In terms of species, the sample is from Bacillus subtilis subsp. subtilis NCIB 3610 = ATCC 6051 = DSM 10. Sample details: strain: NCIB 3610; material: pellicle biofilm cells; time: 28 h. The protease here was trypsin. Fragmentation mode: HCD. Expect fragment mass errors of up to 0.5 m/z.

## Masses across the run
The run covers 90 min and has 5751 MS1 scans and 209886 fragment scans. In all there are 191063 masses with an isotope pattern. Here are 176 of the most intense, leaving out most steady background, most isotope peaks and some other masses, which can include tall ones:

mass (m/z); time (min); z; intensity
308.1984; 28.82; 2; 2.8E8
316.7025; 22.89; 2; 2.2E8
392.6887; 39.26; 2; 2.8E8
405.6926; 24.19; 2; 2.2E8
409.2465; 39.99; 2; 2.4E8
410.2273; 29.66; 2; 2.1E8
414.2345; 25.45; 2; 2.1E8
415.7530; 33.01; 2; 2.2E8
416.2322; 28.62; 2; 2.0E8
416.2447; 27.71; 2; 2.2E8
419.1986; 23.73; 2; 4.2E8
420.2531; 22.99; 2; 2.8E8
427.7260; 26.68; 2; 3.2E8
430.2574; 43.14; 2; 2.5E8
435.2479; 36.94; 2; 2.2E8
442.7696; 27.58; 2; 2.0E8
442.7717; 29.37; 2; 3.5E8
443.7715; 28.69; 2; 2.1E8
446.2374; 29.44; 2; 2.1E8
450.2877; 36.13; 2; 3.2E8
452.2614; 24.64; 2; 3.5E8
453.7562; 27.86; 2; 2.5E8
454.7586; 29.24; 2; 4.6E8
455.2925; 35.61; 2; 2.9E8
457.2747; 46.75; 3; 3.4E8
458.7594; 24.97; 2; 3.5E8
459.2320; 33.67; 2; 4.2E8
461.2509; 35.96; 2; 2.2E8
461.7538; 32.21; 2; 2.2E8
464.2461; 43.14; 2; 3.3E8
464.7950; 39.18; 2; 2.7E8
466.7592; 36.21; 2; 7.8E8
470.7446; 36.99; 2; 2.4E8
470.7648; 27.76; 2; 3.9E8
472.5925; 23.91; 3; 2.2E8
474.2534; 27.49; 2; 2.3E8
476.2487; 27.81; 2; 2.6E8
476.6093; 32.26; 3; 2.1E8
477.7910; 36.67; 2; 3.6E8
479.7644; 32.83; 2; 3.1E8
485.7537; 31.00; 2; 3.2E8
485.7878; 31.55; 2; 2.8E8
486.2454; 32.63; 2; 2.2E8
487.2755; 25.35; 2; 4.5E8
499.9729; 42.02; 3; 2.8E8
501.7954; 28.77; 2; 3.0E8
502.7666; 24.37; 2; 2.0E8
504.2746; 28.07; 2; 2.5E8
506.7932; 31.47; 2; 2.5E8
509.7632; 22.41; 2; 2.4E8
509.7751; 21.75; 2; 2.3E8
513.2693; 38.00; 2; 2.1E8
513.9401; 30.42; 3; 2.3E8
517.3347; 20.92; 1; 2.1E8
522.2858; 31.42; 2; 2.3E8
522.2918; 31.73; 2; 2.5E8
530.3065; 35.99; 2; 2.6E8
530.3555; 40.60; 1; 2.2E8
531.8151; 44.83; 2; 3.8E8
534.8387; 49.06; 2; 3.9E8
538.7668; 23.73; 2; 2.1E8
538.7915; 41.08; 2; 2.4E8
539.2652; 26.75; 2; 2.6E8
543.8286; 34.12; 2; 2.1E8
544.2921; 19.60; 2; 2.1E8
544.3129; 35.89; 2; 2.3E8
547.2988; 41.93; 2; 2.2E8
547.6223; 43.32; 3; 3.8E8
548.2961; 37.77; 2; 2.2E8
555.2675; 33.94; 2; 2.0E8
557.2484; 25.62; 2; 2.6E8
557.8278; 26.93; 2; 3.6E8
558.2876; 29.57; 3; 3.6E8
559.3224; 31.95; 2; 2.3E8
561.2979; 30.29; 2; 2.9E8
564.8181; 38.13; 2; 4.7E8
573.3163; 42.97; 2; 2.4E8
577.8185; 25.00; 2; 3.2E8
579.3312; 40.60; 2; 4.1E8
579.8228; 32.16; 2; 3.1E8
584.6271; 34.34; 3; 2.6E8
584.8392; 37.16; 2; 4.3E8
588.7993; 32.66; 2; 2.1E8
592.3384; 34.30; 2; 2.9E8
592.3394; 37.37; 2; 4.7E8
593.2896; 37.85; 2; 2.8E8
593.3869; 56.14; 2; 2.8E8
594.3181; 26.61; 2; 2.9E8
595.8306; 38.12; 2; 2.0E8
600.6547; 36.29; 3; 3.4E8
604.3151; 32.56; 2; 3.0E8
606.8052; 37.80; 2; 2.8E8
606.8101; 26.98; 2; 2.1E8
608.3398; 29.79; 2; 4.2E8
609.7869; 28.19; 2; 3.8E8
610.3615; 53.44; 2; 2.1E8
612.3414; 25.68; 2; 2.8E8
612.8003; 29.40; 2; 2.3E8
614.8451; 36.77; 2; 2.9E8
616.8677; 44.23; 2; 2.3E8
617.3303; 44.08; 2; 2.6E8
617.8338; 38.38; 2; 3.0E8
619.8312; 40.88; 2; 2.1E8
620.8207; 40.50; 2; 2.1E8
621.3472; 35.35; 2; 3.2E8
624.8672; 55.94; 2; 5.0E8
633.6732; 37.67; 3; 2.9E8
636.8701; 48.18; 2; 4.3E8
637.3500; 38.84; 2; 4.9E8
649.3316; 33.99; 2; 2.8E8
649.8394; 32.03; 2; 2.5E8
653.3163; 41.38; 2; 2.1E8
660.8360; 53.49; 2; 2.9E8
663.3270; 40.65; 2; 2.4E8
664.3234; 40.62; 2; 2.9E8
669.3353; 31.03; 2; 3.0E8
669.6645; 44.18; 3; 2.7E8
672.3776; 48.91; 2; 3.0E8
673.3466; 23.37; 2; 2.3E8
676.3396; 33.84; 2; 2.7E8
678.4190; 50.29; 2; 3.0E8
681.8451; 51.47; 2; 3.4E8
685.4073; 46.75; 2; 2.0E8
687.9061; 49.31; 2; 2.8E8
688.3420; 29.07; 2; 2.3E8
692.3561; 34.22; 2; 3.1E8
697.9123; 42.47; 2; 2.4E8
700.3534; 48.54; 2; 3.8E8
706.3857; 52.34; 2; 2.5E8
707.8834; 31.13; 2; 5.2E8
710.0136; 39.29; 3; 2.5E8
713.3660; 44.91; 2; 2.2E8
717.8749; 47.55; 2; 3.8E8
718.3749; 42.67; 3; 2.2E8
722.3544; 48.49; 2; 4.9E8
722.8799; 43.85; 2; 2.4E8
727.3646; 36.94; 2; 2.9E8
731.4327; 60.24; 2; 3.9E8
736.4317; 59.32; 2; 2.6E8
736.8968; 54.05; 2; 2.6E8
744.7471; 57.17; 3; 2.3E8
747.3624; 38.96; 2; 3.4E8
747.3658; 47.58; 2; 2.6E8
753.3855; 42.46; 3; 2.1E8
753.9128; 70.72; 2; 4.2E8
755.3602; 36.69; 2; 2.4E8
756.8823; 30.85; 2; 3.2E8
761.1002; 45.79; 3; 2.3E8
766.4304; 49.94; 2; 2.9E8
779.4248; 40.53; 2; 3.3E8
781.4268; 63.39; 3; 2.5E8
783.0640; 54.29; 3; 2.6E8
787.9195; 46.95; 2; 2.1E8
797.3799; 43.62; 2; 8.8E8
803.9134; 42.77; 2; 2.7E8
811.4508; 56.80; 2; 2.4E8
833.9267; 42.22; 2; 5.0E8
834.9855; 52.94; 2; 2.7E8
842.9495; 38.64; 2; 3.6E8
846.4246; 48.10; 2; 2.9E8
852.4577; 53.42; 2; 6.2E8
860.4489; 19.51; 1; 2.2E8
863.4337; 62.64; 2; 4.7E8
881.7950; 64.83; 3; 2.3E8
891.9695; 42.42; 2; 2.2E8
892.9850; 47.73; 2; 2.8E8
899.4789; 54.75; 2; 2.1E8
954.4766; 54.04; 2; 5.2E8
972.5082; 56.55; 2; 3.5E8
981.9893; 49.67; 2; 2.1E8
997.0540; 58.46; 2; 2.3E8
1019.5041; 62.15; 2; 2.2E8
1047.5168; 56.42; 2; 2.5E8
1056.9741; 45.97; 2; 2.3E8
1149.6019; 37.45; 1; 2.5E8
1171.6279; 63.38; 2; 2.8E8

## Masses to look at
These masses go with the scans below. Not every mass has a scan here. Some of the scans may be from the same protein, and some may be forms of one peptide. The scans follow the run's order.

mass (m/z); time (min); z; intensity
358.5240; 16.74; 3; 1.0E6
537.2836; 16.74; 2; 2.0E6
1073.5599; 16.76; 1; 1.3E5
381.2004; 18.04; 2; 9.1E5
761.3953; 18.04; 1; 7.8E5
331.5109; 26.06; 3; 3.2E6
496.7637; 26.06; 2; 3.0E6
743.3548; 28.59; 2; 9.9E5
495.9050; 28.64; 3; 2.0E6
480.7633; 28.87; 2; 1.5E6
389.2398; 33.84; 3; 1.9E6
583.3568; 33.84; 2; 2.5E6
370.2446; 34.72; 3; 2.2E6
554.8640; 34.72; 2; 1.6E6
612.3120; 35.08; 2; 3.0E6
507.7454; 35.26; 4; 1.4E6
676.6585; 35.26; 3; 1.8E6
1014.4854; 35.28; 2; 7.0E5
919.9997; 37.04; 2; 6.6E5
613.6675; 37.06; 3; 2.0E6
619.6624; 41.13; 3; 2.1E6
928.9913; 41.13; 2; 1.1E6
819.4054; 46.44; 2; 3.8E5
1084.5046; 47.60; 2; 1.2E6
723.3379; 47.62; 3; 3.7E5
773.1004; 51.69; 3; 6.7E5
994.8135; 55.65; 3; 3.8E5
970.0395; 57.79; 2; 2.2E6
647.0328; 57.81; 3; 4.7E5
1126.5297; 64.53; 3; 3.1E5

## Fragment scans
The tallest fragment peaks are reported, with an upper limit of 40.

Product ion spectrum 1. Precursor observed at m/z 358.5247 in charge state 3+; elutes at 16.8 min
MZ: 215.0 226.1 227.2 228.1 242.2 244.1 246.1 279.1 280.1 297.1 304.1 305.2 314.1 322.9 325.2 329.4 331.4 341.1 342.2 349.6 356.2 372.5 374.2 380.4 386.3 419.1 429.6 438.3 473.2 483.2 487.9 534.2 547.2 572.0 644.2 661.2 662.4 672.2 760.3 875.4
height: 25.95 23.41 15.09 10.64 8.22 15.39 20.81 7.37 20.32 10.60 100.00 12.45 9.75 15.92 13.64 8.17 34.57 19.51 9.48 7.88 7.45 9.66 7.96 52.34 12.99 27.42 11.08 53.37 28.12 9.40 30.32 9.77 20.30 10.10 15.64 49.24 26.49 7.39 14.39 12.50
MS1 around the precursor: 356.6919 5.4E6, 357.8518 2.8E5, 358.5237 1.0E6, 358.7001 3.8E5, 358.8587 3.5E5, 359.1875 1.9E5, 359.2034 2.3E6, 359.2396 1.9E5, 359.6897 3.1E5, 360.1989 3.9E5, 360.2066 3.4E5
Interpreted peaks: 304.1 y2 | 438.3 y7++ | 380.4 y6++ | 661.2 y5 | 331.4 y5++ | 487.9 y8++ | 419.1 y3 | 547.2 y4 | 644.2 y5-NH3 | 760.3 y6 | 875.4 y7 | 314.1 b3
Call: VVDVNKDER
Probability: 99%
Protein: Ribonuclease R (rnr, O32231)

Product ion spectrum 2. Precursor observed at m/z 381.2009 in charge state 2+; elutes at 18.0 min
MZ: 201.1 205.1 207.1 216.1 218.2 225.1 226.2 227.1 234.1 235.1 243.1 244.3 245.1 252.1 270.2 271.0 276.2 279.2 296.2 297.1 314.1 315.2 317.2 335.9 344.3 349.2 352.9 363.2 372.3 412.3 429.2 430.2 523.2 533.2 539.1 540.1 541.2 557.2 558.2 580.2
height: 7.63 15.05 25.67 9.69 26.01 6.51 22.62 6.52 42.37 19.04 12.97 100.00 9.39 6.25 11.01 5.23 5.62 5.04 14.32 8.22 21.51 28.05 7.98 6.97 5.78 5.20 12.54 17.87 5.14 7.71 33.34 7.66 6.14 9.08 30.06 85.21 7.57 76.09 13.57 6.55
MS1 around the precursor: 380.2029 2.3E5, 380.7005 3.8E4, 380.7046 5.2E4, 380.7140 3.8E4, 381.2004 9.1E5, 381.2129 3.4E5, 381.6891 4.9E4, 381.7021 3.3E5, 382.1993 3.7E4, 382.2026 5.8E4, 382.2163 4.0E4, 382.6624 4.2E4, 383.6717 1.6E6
Interpreted peaks: 244.3 y2 | 557.2 y5 | 429.2 y4 | 315.2 y3 or b3-H2O | 226.2 y2-H2O | 205.1 b2 | 558.2 y5 M+1 | 352.9 y6++ | 372.3 precursor-H2O++ | 279.2 y5++
Call: GFQNAPK
Probability: 99%
Protein: Ribonuclease R (rnr, O32231)

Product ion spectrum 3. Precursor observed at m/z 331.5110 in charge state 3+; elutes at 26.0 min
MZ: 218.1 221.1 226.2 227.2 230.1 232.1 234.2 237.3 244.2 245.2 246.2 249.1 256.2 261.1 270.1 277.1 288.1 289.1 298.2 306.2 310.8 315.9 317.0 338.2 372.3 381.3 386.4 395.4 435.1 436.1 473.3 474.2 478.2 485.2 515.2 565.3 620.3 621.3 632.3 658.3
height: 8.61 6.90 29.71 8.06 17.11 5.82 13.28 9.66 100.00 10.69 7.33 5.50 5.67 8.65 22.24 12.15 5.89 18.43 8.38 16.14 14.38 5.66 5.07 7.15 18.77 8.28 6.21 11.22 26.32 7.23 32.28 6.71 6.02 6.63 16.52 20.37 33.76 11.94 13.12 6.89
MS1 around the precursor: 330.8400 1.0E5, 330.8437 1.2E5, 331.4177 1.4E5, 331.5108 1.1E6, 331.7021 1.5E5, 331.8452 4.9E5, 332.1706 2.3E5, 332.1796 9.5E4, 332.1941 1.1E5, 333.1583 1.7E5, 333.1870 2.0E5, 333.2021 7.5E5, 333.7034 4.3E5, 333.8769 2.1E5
Interpreted peaks: 244.2 y2 | 620.3 y5 | 473.3 y4 | 226.2 y2-H2O | 372.3 y3 | 310.8 y5++ | 237.3 y4++ | 261.1 b4++ | 474.2 y4 M+1
Call: GEWFTKPK
Probability: 98%
Protein: Ribonuclease R (rnr, O32231)

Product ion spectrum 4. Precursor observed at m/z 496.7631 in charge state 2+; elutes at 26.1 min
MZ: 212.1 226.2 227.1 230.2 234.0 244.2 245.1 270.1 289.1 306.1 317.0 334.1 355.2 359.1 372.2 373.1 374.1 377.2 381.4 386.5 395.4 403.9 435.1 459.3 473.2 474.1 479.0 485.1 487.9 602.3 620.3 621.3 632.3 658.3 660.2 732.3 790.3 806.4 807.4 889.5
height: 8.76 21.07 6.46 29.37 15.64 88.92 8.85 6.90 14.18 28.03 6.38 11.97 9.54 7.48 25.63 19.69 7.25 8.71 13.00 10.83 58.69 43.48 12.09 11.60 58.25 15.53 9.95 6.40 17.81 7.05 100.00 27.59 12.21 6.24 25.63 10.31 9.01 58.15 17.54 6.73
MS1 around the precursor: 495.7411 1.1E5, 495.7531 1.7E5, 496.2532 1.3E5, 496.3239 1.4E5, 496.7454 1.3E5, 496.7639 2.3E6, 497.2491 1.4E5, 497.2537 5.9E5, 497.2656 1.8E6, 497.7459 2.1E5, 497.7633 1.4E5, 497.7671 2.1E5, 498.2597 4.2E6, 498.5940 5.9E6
Same neutral mass as scan 3, in a different charge state and at about the same time. Shared peaks include scan 3's y2, y3, y4 and y5.
Interpreted peaks: 620.3 y5 | 244.2 y2 | 473.2 y4 | 806.4 y6 | 403.9 y6++ | 372.2 y3 | 226.2 y2-H2O | 373.1 b3 | 487.9 precursor-H2O++ | 807.4 y6 M+1 | 474.1 y4 M+1 | 459.3 y7-H2O++ | 732.3 b6-NH3 | 355.2 y3-NH3 or b3-H2O | 602.3 y5-H2O
Call: GEWFTKPK
Probability: 99%
Protein: Ribonuclease R (rnr, O32231)

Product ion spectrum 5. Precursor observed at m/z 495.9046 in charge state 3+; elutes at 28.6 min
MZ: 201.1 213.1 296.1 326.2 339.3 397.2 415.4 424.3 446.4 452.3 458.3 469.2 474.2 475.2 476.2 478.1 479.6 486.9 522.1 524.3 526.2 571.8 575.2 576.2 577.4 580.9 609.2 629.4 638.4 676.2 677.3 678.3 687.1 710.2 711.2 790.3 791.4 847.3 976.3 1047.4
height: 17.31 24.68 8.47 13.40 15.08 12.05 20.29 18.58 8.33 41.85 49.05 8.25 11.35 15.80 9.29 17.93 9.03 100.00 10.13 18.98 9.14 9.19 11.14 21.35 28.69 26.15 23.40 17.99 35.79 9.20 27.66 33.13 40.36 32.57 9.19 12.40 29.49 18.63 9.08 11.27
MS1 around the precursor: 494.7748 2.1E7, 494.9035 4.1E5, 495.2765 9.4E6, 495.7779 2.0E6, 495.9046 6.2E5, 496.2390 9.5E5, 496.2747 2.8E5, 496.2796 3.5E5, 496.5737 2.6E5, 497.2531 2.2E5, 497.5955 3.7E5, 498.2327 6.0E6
Interpreted peaks: 458.3 y12+++ | 687.1 y12++ | 638.4 y11++ | 710.2 y6 | 580.9 y10++ | 609.2 y5 | 524.3 y9++ | 847.3 y7 | 424.3 y7++ | 629.4 y11-H2O++ | 326.2 b3 | 1047.4 y9 | 522.1 y4 | 571.8 y10-H2O++ | 711.2 y6 M+1 | 526.2 b10++ | 976.3 y8
Call: LPDIAEHTSSMER
Probability: 99%
Protein: Ribonuclease R (rnr, O32231)

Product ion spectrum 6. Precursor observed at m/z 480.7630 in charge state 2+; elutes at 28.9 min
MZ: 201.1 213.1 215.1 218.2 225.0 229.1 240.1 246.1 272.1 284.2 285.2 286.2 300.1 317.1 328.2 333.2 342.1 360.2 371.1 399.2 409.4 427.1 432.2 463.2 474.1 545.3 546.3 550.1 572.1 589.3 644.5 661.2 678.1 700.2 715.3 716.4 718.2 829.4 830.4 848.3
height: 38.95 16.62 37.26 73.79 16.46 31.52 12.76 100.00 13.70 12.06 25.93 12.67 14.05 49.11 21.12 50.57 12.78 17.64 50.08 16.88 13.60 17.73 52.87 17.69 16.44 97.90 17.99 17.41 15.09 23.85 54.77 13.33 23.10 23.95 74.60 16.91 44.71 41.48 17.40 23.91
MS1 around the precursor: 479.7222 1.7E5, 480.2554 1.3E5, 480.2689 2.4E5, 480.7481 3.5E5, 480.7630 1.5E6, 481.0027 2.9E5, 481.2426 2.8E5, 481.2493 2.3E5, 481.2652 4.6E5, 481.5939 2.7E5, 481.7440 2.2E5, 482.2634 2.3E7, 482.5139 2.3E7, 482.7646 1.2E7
Interpreted peaks: 246.1 b2 | 545.3 y5 | 715.3 y7 | 218.2 y2 | 644.5 y6 | 432.2 y4 | 333.2 y3 | 317.1 b3 | 829.4 y8 | 201.1 y2-NH3 | 229.1 b2-NH3 | 546.3 y5 M+1 | 830.4 y8 M+1 | 716.4 y7 M+1 | 399.2 b4-NH3 | 300.1 b3-NH3
Call: MNAVIVDAK
Probability: 99%
Protein: Putative acetyl-CoA C-acetyltransferase YhfS (yhfS, O07618)

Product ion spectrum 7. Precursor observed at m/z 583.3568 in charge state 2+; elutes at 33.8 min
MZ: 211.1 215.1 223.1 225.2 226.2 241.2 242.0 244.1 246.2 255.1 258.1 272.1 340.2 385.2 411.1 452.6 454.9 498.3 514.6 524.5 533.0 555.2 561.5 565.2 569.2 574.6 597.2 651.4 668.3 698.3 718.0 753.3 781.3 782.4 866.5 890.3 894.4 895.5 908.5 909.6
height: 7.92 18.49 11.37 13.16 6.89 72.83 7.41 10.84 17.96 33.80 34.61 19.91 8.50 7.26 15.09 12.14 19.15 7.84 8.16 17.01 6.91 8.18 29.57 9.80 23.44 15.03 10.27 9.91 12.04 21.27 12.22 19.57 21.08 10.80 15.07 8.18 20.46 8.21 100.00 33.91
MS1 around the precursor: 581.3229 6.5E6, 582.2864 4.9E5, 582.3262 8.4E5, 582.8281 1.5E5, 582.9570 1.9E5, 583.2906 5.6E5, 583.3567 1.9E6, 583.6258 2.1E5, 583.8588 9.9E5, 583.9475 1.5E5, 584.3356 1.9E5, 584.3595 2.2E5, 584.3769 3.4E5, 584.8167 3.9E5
Interpreted peaks: 908.5 y8 | 258.1 b2 | 909.6 y8 M+1 | 255.1 y2-NH3 | 569.2 y5 | 698.3 y6 | 781.3 b7 | 894.4 b8 | 272.1 y2 | 753.3 a7 | 454.9 y8++ | 866.5 a8 | 668.3 b6 | 782.4 b7 M+1 | 597.2 b5 | 895.5 b8 M+1 | 498.3 y4 | 385.2 y3 | 533.0 y9++
Call: TRPIEAIIPR
Probability: 99%
Protein: Putative acetyl-CoA C-acetyltransferase YhfS (yhfS, O07618)

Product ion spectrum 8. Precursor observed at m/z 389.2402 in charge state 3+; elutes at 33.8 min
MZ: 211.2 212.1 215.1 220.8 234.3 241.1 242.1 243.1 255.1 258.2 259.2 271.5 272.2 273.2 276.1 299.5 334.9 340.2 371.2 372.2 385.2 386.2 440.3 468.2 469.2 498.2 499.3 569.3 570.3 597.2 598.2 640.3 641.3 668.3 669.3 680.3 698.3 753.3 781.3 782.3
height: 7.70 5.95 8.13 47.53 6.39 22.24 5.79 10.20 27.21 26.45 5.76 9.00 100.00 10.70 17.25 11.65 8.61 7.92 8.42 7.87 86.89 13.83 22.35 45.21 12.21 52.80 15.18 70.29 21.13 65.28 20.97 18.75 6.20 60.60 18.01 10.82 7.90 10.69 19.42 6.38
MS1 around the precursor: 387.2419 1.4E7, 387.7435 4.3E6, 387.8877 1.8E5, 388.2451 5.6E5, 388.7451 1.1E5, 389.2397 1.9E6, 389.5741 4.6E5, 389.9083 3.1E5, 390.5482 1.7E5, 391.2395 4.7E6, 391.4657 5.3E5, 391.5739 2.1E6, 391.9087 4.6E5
The same neutral mass as scan 7, in a different charge state and at about the same time. The peaks in common include scan 7's b5, b6, b7, y2, y3, y4, y5 and y6.
Interpreted peaks: 272.2 y2 | 385.2 y3 | 569.3 y5 | 597.2 b5 | 668.3 b6 | 498.2 y4 | 468.2 b4 | 258.2 b2 | 570.3 y5 M+1 | 598.2 b5 M+1 | 781.3 b7 | 669.3 b6 M+1 | 499.3 y4 M+1 | 386.2 y3 M+1 | 469.2 b4 M+1 | 299.5 b5++ | 680.3 y6-H2O | 334.9 b6++ | 698.3 y6 | 782.3 b7 M+1
Call: TRPIEAIIPR
Probability: 99%
Protein: Putative acetyl-CoA C-acetyltransferase YhfS (yhfS, O07618)

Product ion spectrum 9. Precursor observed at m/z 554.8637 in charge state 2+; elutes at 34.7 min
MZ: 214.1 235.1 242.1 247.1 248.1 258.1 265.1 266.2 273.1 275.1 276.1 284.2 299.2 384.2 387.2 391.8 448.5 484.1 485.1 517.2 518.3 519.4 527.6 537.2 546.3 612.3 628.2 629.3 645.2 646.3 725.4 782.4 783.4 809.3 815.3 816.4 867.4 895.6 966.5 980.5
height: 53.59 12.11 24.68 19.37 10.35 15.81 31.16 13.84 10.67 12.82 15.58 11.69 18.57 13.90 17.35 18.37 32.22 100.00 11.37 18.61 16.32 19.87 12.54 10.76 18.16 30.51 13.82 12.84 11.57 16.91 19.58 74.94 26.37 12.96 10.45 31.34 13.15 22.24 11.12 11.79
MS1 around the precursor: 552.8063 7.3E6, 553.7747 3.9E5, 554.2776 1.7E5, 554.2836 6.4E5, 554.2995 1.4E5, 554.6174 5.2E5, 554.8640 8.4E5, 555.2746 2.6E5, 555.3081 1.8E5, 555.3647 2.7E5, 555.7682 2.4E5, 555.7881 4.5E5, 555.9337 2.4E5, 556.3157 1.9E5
Interpreted peaks: 484.1 y4 | 782.4 y7 | 214.1 b3 | 448.5 y8++ | 612.3 y5 | 783.4 y7 M+1 | 895.6 y8 | 519.4 y10++ | 725.4 y6 | 299.2 a4 | 391.8 y7++ | 387.2 y3 | 384.2 b5 | 485.1 y4 M+1 | 966.5 y9
Call: AAALGLKPVLR
Probability: 99%
Protein: Putative acetyl-CoA C-acetyltransferase YhfS (yhfS, O07618)

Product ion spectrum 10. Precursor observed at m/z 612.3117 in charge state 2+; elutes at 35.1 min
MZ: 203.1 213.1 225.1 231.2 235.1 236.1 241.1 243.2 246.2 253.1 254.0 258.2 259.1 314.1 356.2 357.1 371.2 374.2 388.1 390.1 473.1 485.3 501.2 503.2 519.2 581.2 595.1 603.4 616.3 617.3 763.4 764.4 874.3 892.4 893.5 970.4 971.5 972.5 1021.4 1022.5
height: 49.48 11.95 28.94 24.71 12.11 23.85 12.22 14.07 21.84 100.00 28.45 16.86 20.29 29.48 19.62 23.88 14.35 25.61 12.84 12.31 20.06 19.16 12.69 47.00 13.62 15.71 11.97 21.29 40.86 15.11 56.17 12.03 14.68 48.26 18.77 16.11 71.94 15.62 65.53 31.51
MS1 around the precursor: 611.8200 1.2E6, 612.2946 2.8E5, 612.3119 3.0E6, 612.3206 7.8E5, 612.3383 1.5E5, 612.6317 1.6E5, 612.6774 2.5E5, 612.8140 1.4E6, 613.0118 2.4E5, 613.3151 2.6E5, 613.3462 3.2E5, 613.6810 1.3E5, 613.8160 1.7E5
Interpreted peaks: 1021.4 y8 | 763.4 y6 | 203.1 b2 | 892.4 y7 | 503.2 y4 | 616.3 y5 | 1022.5 y8 M+1 | 314.1 b3-H2O | 374.2 y3 | 357.1 y3-NH3 | 246.2 y2 | 603.4 precursor-H2O++ | 356.2 y3-H2O | 485.3 y4-H2O | 893.5 y7 M+1 | 617.3 y5 M+1 | 764.4 y6 M+1
Call: TTEEFLEQVK
Probability: 99%
Protein: Uncharacterized isochorismatase family protein YwoC (ywoC, P94573)

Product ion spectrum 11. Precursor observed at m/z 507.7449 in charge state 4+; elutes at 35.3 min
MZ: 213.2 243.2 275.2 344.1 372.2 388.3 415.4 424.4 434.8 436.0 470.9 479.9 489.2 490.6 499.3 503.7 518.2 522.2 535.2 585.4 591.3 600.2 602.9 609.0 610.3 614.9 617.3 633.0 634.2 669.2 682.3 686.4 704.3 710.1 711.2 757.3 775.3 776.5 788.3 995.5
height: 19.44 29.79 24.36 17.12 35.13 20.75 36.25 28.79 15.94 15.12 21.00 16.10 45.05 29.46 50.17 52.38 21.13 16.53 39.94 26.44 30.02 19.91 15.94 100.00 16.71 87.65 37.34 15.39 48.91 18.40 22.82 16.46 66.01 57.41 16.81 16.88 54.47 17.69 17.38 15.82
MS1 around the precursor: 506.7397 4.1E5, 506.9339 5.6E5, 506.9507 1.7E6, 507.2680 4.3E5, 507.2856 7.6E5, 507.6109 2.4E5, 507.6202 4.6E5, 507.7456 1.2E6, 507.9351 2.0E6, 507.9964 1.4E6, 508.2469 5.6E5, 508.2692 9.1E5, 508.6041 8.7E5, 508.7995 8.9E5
Against scan 5, this peptide measures about 542.26 Da heavier. Shared peaks include that scan's y4, y5 and y7++.
Interpreted peaks: 609.0 y5 | 614.9 y16+++ | 710.1 y6 or b12++ | 489.2 y8++ | 591.3 b10++ or y15+++ | 424.4 y7++ | 522.2 y4 | 479.9 y8-H2O++ | 434.8 b7++
Call: WAERLPDIAEHTSSMER
Probability: 99%
Protein: Ribonuclease R (rnr, O32231)

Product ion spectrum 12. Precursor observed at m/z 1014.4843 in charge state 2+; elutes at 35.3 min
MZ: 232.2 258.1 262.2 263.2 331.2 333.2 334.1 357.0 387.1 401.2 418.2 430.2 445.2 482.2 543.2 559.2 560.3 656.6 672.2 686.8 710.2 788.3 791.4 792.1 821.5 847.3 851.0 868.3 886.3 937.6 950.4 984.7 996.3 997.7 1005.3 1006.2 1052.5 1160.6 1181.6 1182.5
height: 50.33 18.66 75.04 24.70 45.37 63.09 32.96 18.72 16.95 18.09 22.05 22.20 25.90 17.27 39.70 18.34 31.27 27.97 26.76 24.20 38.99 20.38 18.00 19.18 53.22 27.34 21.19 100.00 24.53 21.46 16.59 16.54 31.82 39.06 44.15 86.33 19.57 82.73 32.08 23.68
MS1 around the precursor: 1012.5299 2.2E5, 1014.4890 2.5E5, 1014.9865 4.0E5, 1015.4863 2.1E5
Relative to scan 5, this peptide measures about 542.26 Da heavier. The peaks in common include scan 5's y6, y7 and y12++. Moved by the same mass: that scan's b3 to 868.3 (b7 here).
Interpreted peaks: 868.3 b7 | 1160.6 y10 | 821.5 y14++ | 1005.3 precursor-H2O++ | 543.2 b4 | 710.2 y6 | 1181.6 b10 | 847.3 y7 | 886.3 y15++ | 686.8 y12++ | 1182.5 b10 M+1 | 418.2 y3-NH3 | 1052.5 b9 | 258.1 b2 | 387.1 b3
Call: WAERLPDIAEHTSSMER
Probability: 99%
Protein: Ribonuclease R (rnr, O32231)

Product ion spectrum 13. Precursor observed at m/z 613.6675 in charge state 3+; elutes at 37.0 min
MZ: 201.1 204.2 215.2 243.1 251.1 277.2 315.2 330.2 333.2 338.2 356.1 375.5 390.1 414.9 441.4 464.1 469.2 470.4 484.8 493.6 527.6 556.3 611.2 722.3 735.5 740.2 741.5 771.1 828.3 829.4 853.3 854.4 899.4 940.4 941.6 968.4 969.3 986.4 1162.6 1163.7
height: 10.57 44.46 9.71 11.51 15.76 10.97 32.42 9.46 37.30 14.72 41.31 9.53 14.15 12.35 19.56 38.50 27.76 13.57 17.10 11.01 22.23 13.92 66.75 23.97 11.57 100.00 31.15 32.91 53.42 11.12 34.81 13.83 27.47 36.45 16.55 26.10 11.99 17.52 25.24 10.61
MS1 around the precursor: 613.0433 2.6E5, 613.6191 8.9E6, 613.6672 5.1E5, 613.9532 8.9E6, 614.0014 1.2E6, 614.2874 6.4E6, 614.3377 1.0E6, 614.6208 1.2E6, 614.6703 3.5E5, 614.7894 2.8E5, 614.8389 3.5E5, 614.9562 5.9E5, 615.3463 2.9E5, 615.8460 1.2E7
Interpreted peaks: 771.1 y16++ | 469.2 b10++ | 1162.6 y12 | 470.4 y4-H2O | 735.5 y15++ | 1163.7 y12 M+1 | 375.5 y3
Call: GGALALGHPYGASGAALVTR
Probability: 55%
Protein: Putative acetyl-CoA C-acetyltransferase YhfS (yhfS, O07618), if the peptide is right

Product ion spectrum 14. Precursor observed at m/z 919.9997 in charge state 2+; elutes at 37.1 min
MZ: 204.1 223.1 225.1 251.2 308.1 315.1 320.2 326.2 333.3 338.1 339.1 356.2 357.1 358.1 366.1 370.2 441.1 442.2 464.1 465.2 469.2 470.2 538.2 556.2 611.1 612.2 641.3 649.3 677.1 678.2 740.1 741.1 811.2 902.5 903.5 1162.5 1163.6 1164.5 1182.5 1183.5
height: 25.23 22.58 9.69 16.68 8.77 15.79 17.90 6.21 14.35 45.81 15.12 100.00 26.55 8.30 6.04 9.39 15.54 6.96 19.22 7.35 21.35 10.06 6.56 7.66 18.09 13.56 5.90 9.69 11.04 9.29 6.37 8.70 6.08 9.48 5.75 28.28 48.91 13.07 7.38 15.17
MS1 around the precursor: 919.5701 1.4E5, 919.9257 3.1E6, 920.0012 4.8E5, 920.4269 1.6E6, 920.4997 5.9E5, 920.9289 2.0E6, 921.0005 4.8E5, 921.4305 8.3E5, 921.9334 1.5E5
Interpreted peaks: 1162.5 y12 | 469.2 b10++ | 677.1 b8 | 649.3 a8 | 902.5 y10 | 370.2 b5 | 903.5 y10 M+1
Call: GGALALGHPYGASGAALVTR
Probability: 60%
Protein: Putative acetyl-CoA C-acetyltransferase YhfS (yhfS, O07618), if the peptide is right

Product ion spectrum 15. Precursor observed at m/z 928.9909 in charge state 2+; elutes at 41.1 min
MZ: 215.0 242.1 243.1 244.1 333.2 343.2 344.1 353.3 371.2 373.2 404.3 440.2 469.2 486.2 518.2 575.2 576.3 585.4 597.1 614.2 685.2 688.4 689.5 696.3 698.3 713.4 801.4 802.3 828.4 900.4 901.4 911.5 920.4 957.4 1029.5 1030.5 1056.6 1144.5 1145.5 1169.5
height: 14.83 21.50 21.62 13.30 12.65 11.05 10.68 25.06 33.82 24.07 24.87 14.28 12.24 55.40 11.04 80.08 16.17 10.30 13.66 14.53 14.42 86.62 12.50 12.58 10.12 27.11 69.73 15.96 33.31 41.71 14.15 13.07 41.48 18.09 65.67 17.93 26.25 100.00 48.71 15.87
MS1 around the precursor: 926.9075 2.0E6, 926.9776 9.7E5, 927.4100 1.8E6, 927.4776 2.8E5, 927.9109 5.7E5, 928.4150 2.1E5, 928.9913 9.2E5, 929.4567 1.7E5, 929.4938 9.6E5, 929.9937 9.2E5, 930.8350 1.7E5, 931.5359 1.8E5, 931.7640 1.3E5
Interpreted peaks: 1144.5 y11 | 688.4 y7 | 575.2 y6 | 801.4 y8 | 1029.5 y10 | 486.2 b4 | 1145.5 y11 M+1 | 900.4 y9 | 920.4 precursor-H2O++ | 371.2 b3 | 828.4 b7 | 713.4 b6 | 1056.6 b9 | 353.3 b3-H2O | 404.3 y4 | 242.1 b2 | 957.4 b8 | 1030.5 y10 M+1 | 576.3 y6 M+1 | 802.3 y8 M+1 | 1169.5 b10 | 215.0 y2-NH3 | 614.2 b5 | 685.2 a6 | 901.4 y9 M+1 | 597.1 b5-NH3 | 333.2 y3 | 696.3 b6-NH3 | 689.5 y7 M+1 | 469.2 b4-NH3 | 343.2 a3 | 518.2 y5 | 585.4 b10++
Call: KLEDQVDEVILGNATGR
Probability: 99%
Protein: Putative acetyl-CoA C-acetyltransferase YhfS (yhfS, O07618)

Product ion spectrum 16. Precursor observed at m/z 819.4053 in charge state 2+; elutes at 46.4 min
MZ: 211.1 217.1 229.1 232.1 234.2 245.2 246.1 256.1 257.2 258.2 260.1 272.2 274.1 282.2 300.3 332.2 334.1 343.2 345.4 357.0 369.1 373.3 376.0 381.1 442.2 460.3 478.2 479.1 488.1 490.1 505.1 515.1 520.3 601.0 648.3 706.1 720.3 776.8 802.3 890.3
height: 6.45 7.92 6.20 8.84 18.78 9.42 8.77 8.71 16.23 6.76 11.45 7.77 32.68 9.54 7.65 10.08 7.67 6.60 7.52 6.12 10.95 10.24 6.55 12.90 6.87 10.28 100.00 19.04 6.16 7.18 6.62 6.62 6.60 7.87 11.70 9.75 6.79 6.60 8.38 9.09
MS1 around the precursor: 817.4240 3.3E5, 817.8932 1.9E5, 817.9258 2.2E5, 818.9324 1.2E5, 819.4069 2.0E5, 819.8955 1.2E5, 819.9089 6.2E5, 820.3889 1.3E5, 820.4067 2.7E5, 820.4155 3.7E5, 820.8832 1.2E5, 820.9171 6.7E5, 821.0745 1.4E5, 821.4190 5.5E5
Interpreted peaks: 478.2 y4 | 274.1 b2 | 479.1 y4 M+1 | 234.2 y2 | 381.1 y3 | 648.3 y6 | 460.3 y4-H2O | 373.3 b3 | 890.3 y8 | 256.1 b2-H2O | 217.1 y2-NH3 | 720.3 a6 | 505.1 a4 | 515.1 b4-H2O
Call: IC[+57.0215]VC[+57.0215]SQELGIPFSK
Probability: 99%
Protein: Putative acetyl-CoA C-acetyltransferase YhfS (yhfS, O07618)

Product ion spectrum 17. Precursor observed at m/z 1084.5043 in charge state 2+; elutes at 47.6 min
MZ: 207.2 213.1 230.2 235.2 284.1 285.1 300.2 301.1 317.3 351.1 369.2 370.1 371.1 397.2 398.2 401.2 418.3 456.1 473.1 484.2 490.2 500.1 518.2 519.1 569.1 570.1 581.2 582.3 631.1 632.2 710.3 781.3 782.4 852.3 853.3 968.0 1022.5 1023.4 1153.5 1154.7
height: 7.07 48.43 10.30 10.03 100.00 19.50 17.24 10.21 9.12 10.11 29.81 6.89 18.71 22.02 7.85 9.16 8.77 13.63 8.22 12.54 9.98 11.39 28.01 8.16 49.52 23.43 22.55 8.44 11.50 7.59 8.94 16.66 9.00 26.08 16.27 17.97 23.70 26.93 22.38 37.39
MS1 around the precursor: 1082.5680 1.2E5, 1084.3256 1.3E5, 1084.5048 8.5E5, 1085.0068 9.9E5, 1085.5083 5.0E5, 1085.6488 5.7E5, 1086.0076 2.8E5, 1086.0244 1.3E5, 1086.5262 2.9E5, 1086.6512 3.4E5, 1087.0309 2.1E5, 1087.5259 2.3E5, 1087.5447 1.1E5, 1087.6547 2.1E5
Interpreted peaks: 518.2 b5 | 852.3 y8 | 1022.5 y10 | 581.2 y5 | 1153.5 y11 | 300.2 y3-NH3 | 781.3 y7 | 853.3 y8 M+1 | 631.1 b6 | 500.1 b5-H2O | 235.2 b2 | 490.2 a5 | 401.2 y4-NH3 | 317.3 y3 | 782.4 y7 M+1 | 710.3 y6 | 418.3 y4 | 582.3 y5 M+1 | 519.1 b5 M+1 | 207.2 a2
Call: FSPDAIGDPDMGIAAEYTAAR
Probability: 99%
Protein: Putative acetyl-CoA C-acetyltransferase YhfS (yhfS, O07618)

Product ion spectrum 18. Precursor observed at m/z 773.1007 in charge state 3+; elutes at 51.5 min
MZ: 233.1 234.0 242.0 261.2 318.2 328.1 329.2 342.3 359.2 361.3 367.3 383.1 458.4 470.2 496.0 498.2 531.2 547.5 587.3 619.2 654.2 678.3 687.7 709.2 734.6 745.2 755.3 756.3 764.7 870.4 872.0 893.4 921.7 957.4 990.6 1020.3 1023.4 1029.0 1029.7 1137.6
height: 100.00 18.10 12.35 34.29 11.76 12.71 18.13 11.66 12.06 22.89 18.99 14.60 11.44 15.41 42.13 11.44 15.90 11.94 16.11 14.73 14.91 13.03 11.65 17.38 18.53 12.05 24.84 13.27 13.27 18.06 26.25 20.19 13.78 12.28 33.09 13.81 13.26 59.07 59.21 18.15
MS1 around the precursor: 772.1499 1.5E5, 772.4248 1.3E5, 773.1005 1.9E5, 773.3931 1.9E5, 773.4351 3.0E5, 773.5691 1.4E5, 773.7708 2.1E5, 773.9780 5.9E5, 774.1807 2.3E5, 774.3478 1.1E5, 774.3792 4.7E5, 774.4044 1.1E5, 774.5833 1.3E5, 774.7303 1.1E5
Interpreted peaks: 233.1 a2 | 1029.0 y21++ | 496.0 y14+++ or y10++ | 261.2 b2 | 990.6 y10 | 872.0 y17++ or b18-H2O++ | 893.4 y9 | 1137.6 y11 | 654.2 y6 | 921.7 y18++ or b19-H2O++ | 957.4 y19++ | 359.2 y3 | 318.2 b3 | 458.4 y4
Call: FIGSAVSGIHPNFPPAAPVVAIR
Probability: 99%
Protein: Putative acetyl-CoA C-acetyltransferase YhfS (yhfS, O07618)

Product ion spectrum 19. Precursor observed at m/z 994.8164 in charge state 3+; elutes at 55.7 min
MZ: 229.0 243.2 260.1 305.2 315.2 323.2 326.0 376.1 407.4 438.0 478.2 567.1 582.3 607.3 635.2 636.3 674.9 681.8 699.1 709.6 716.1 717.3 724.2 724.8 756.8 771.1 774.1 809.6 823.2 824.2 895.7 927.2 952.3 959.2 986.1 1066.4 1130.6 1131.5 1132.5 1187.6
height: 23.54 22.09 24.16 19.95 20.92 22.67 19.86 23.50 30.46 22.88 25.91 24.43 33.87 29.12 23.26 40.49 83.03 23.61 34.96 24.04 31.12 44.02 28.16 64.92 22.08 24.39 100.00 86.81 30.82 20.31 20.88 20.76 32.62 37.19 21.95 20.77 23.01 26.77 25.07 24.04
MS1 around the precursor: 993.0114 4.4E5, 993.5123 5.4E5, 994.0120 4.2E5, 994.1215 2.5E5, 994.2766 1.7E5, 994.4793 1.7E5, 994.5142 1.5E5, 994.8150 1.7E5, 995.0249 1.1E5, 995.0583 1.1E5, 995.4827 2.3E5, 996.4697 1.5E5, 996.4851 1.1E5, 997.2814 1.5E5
Interpreted peaks: 774.1 b13++ | 809.6 b14++ | 674.9 b11++ | 724.8 b12++ | 959.2 b17++ | 952.3 y8 | 823.2 y7 | 407.4 y3 | 607.3 y5 | 478.2 y4 | 567.1 b5 | 771.1 b7 | 260.1 y2 | 1130.6 b20++ | 438.0 b4 | 323.2 b3 | 243.2 y2-NH3 | 824.2 y7 M+1 | 305.2 b3-H2O
Call: NAHDEGFYREEVVALGELETDEAFLK at M+1
Probability: 99%
Protein: Putative acetyl-CoA C-acetyltransferase YhfS (yhfS, O07618)

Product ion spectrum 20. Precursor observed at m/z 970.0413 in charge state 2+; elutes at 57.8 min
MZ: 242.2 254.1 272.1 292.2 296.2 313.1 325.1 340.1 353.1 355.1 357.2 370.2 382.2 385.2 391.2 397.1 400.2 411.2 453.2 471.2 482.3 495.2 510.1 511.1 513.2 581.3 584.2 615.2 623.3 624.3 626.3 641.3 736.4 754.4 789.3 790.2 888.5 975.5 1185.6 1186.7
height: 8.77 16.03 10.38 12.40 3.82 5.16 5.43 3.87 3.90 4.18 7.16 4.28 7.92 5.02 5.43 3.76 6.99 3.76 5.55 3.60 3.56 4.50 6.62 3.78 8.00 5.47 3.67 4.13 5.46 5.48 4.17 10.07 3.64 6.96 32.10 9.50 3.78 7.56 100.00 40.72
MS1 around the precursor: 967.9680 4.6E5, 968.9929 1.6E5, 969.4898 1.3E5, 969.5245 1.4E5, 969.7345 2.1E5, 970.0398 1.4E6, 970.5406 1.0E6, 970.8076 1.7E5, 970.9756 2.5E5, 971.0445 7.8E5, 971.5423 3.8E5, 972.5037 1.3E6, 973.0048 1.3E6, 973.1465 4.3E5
Interpreted peaks: 1185.6 y11 | 1186.7 y11 M+1 | 789.3 y7 | 254.1 b3-H2O | 272.1 b3 | 641.3 b7 | 790.2 y7 M+1 | 513.2 b5 | 975.5 y9 | 357.2 a4 | 754.4 b8 | 624.3 b7-NH3 | 623.3 b7-H2O | 495.2 b5-H2O | 888.5 y8 | 736.4 b8-H2O
Call: LSALQAGLPLSVPGMTIDR
Probability: 99%
Protein: Putative acetyl-CoA C-acetyltransferase YhfS (yhfS, O07618)

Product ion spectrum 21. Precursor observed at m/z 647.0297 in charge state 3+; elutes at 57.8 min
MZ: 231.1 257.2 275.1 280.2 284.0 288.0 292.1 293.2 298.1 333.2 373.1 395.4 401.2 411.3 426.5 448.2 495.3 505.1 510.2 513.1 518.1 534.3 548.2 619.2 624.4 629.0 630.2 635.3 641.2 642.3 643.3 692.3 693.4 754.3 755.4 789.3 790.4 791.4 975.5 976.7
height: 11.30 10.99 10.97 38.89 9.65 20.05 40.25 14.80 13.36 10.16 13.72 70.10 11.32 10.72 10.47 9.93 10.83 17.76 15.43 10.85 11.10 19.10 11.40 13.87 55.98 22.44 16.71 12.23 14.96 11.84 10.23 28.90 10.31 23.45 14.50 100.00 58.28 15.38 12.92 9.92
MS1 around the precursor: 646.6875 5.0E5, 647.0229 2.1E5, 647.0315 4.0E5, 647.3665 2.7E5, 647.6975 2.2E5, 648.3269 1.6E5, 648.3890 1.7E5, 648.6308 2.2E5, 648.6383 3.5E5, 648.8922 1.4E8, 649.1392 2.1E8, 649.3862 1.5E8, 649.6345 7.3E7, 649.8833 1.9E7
The same neutral mass as scan 20, in a different charge state and at about the same time. Recurring here: scan 20's b5, b8, y7 and y9.
Interpreted peaks: 789.3 y7 | 395.4 y7++ | 790.4 y7 M+1 | 624.4 b13++ | 692.3 y6 | 754.3 b8 | 755.4 b8 M+1 | 975.5 y9 | 635.3 y5 | 513.1 b5 | 495.3 b5-H2O | 426.5 b9++ | 693.4 y6 M+1 | 976.7 y9 M+1
Call: LSALQAGLPLSVPGMTIDR
Probability: 90%
Protein: Putative acetyl-CoA C-acetyltransferase YhfS (yhfS, O07618)

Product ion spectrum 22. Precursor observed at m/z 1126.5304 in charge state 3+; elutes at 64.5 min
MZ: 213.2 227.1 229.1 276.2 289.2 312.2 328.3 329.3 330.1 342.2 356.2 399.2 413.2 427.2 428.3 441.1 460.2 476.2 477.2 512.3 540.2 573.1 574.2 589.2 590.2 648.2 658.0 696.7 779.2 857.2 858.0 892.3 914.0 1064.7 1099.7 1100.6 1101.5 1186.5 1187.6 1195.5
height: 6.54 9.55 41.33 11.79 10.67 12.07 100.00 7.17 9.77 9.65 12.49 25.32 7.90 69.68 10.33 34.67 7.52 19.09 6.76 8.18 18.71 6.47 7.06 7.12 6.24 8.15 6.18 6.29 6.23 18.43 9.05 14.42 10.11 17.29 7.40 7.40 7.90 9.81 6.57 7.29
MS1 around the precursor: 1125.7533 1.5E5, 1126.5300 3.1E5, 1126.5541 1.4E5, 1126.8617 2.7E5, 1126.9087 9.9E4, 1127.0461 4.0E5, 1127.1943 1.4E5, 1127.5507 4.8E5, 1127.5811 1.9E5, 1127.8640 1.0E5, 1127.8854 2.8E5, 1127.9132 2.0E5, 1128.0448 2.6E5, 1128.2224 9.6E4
Interpreted peaks: 476.2 b4 | 857.2 y22+++ | 1186.5 y10 | 330.1 b3-H2O | 460.2 y4 | 1100.6 y19++ | 1099.7 y9 | 477.2 b4 M+1 | 1187.6 y10 M+1
Call: EAFQLGYQQIFITDAMSTFSDEEHEATLR
Probability: 90%
Protein: Uncharacterized isochorismatase family protein YwoC (ywoC, P94573)

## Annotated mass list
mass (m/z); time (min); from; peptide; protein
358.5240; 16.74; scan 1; VVDVNKDER; rnr
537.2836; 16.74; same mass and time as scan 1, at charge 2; VVDVNKDER; rnr
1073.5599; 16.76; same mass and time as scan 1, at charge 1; VVDVNKDER; rnr
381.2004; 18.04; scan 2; GFQNAPK; rnr
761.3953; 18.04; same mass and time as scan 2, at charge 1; GFQNAPK; rnr
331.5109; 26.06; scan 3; GEWFTKPK; rnr
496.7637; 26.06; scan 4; GEWFTKPK; rnr
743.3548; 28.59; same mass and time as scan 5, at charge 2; LPDIAEHTSSMER; rnr
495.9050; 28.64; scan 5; LPDIAEHTSSMER; rnr
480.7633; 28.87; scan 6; MNAVIVDAK; yhfS
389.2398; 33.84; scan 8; TRPIEAIIPR; yhfS
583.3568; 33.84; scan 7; TRPIEAIIPR; yhfS
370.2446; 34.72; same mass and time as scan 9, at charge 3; AAALGLKPVLR; yhfS
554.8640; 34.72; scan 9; AAALGLKPVLR; yhfS
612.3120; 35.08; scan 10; TTEEFLEQVK; ywoC
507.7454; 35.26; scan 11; WAERLPDIAEHTSSMER; rnr
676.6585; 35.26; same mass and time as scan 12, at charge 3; WAERLPDIAEHTSSMER; rnr
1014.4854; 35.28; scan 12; WAERLPDIAEHTSSMER; rnr
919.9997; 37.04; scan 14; GGALALGHPYGASGAALVTR (uncertain); yhfS, if the peptide is right
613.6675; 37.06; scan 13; GGALALGHPYGASGAALVTR (uncertain); yhfS, if the peptide is right
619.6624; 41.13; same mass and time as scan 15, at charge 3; KLEDQVDEVILGNATGR; yhfS
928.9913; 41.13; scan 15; KLEDQVDEVILGNATGR; yhfS
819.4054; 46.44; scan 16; IC[+57.0215]VC[+57.0215]SQELGIPFSK; yhfS
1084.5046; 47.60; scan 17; FSPDAIGDPDMGIAAEYTAAR; yhfS
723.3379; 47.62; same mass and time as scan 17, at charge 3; FSPDAIGDPDMGIAAEYTAAR; yhfS
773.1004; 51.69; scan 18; FIGSAVSGIHPNFPPAAPVVAIR; yhfS
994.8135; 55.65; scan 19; NAHDEGFYREEVVALGELETDEAFLK at M+1; yhfS
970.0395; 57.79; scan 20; LSALQAGLPLSVPGMTIDR; yhfS
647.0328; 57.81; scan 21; LSALQAGLPLSVPGMTIDR; yhfS
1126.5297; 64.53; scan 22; EAFQLGYQQIFITDAMSTFSDEEHEATLR; ywoC

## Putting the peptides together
- Scans 1, 2, 3, 4, 5, 11 and 12: 5 peptides of Ribonuclease R (rnr, O32231). These scans cover residues 589-605, 693-701, 752-759 and 766-772 of its 779 residues.
- Scans 6, 7, 8, 9, 15, 16, 17, 18, 19, 20 and 21: 9 peptides of Putative acetyl-CoA C-acetyltransferase YhfS (yhfS, O07618). These scans cover residues 1-9, 39-55, 62-80, 123-143, 164-199, 234-267 and 293-306 of its 364 residues. Scans 13 and 14 may belong here too.
- Scans 10 and 22: 2 peptides of Uncharacterized isochorismatase family protein YwoC (ywoC, P94573). These scans cover residues 141-169 and 180-189 of its 189 residues.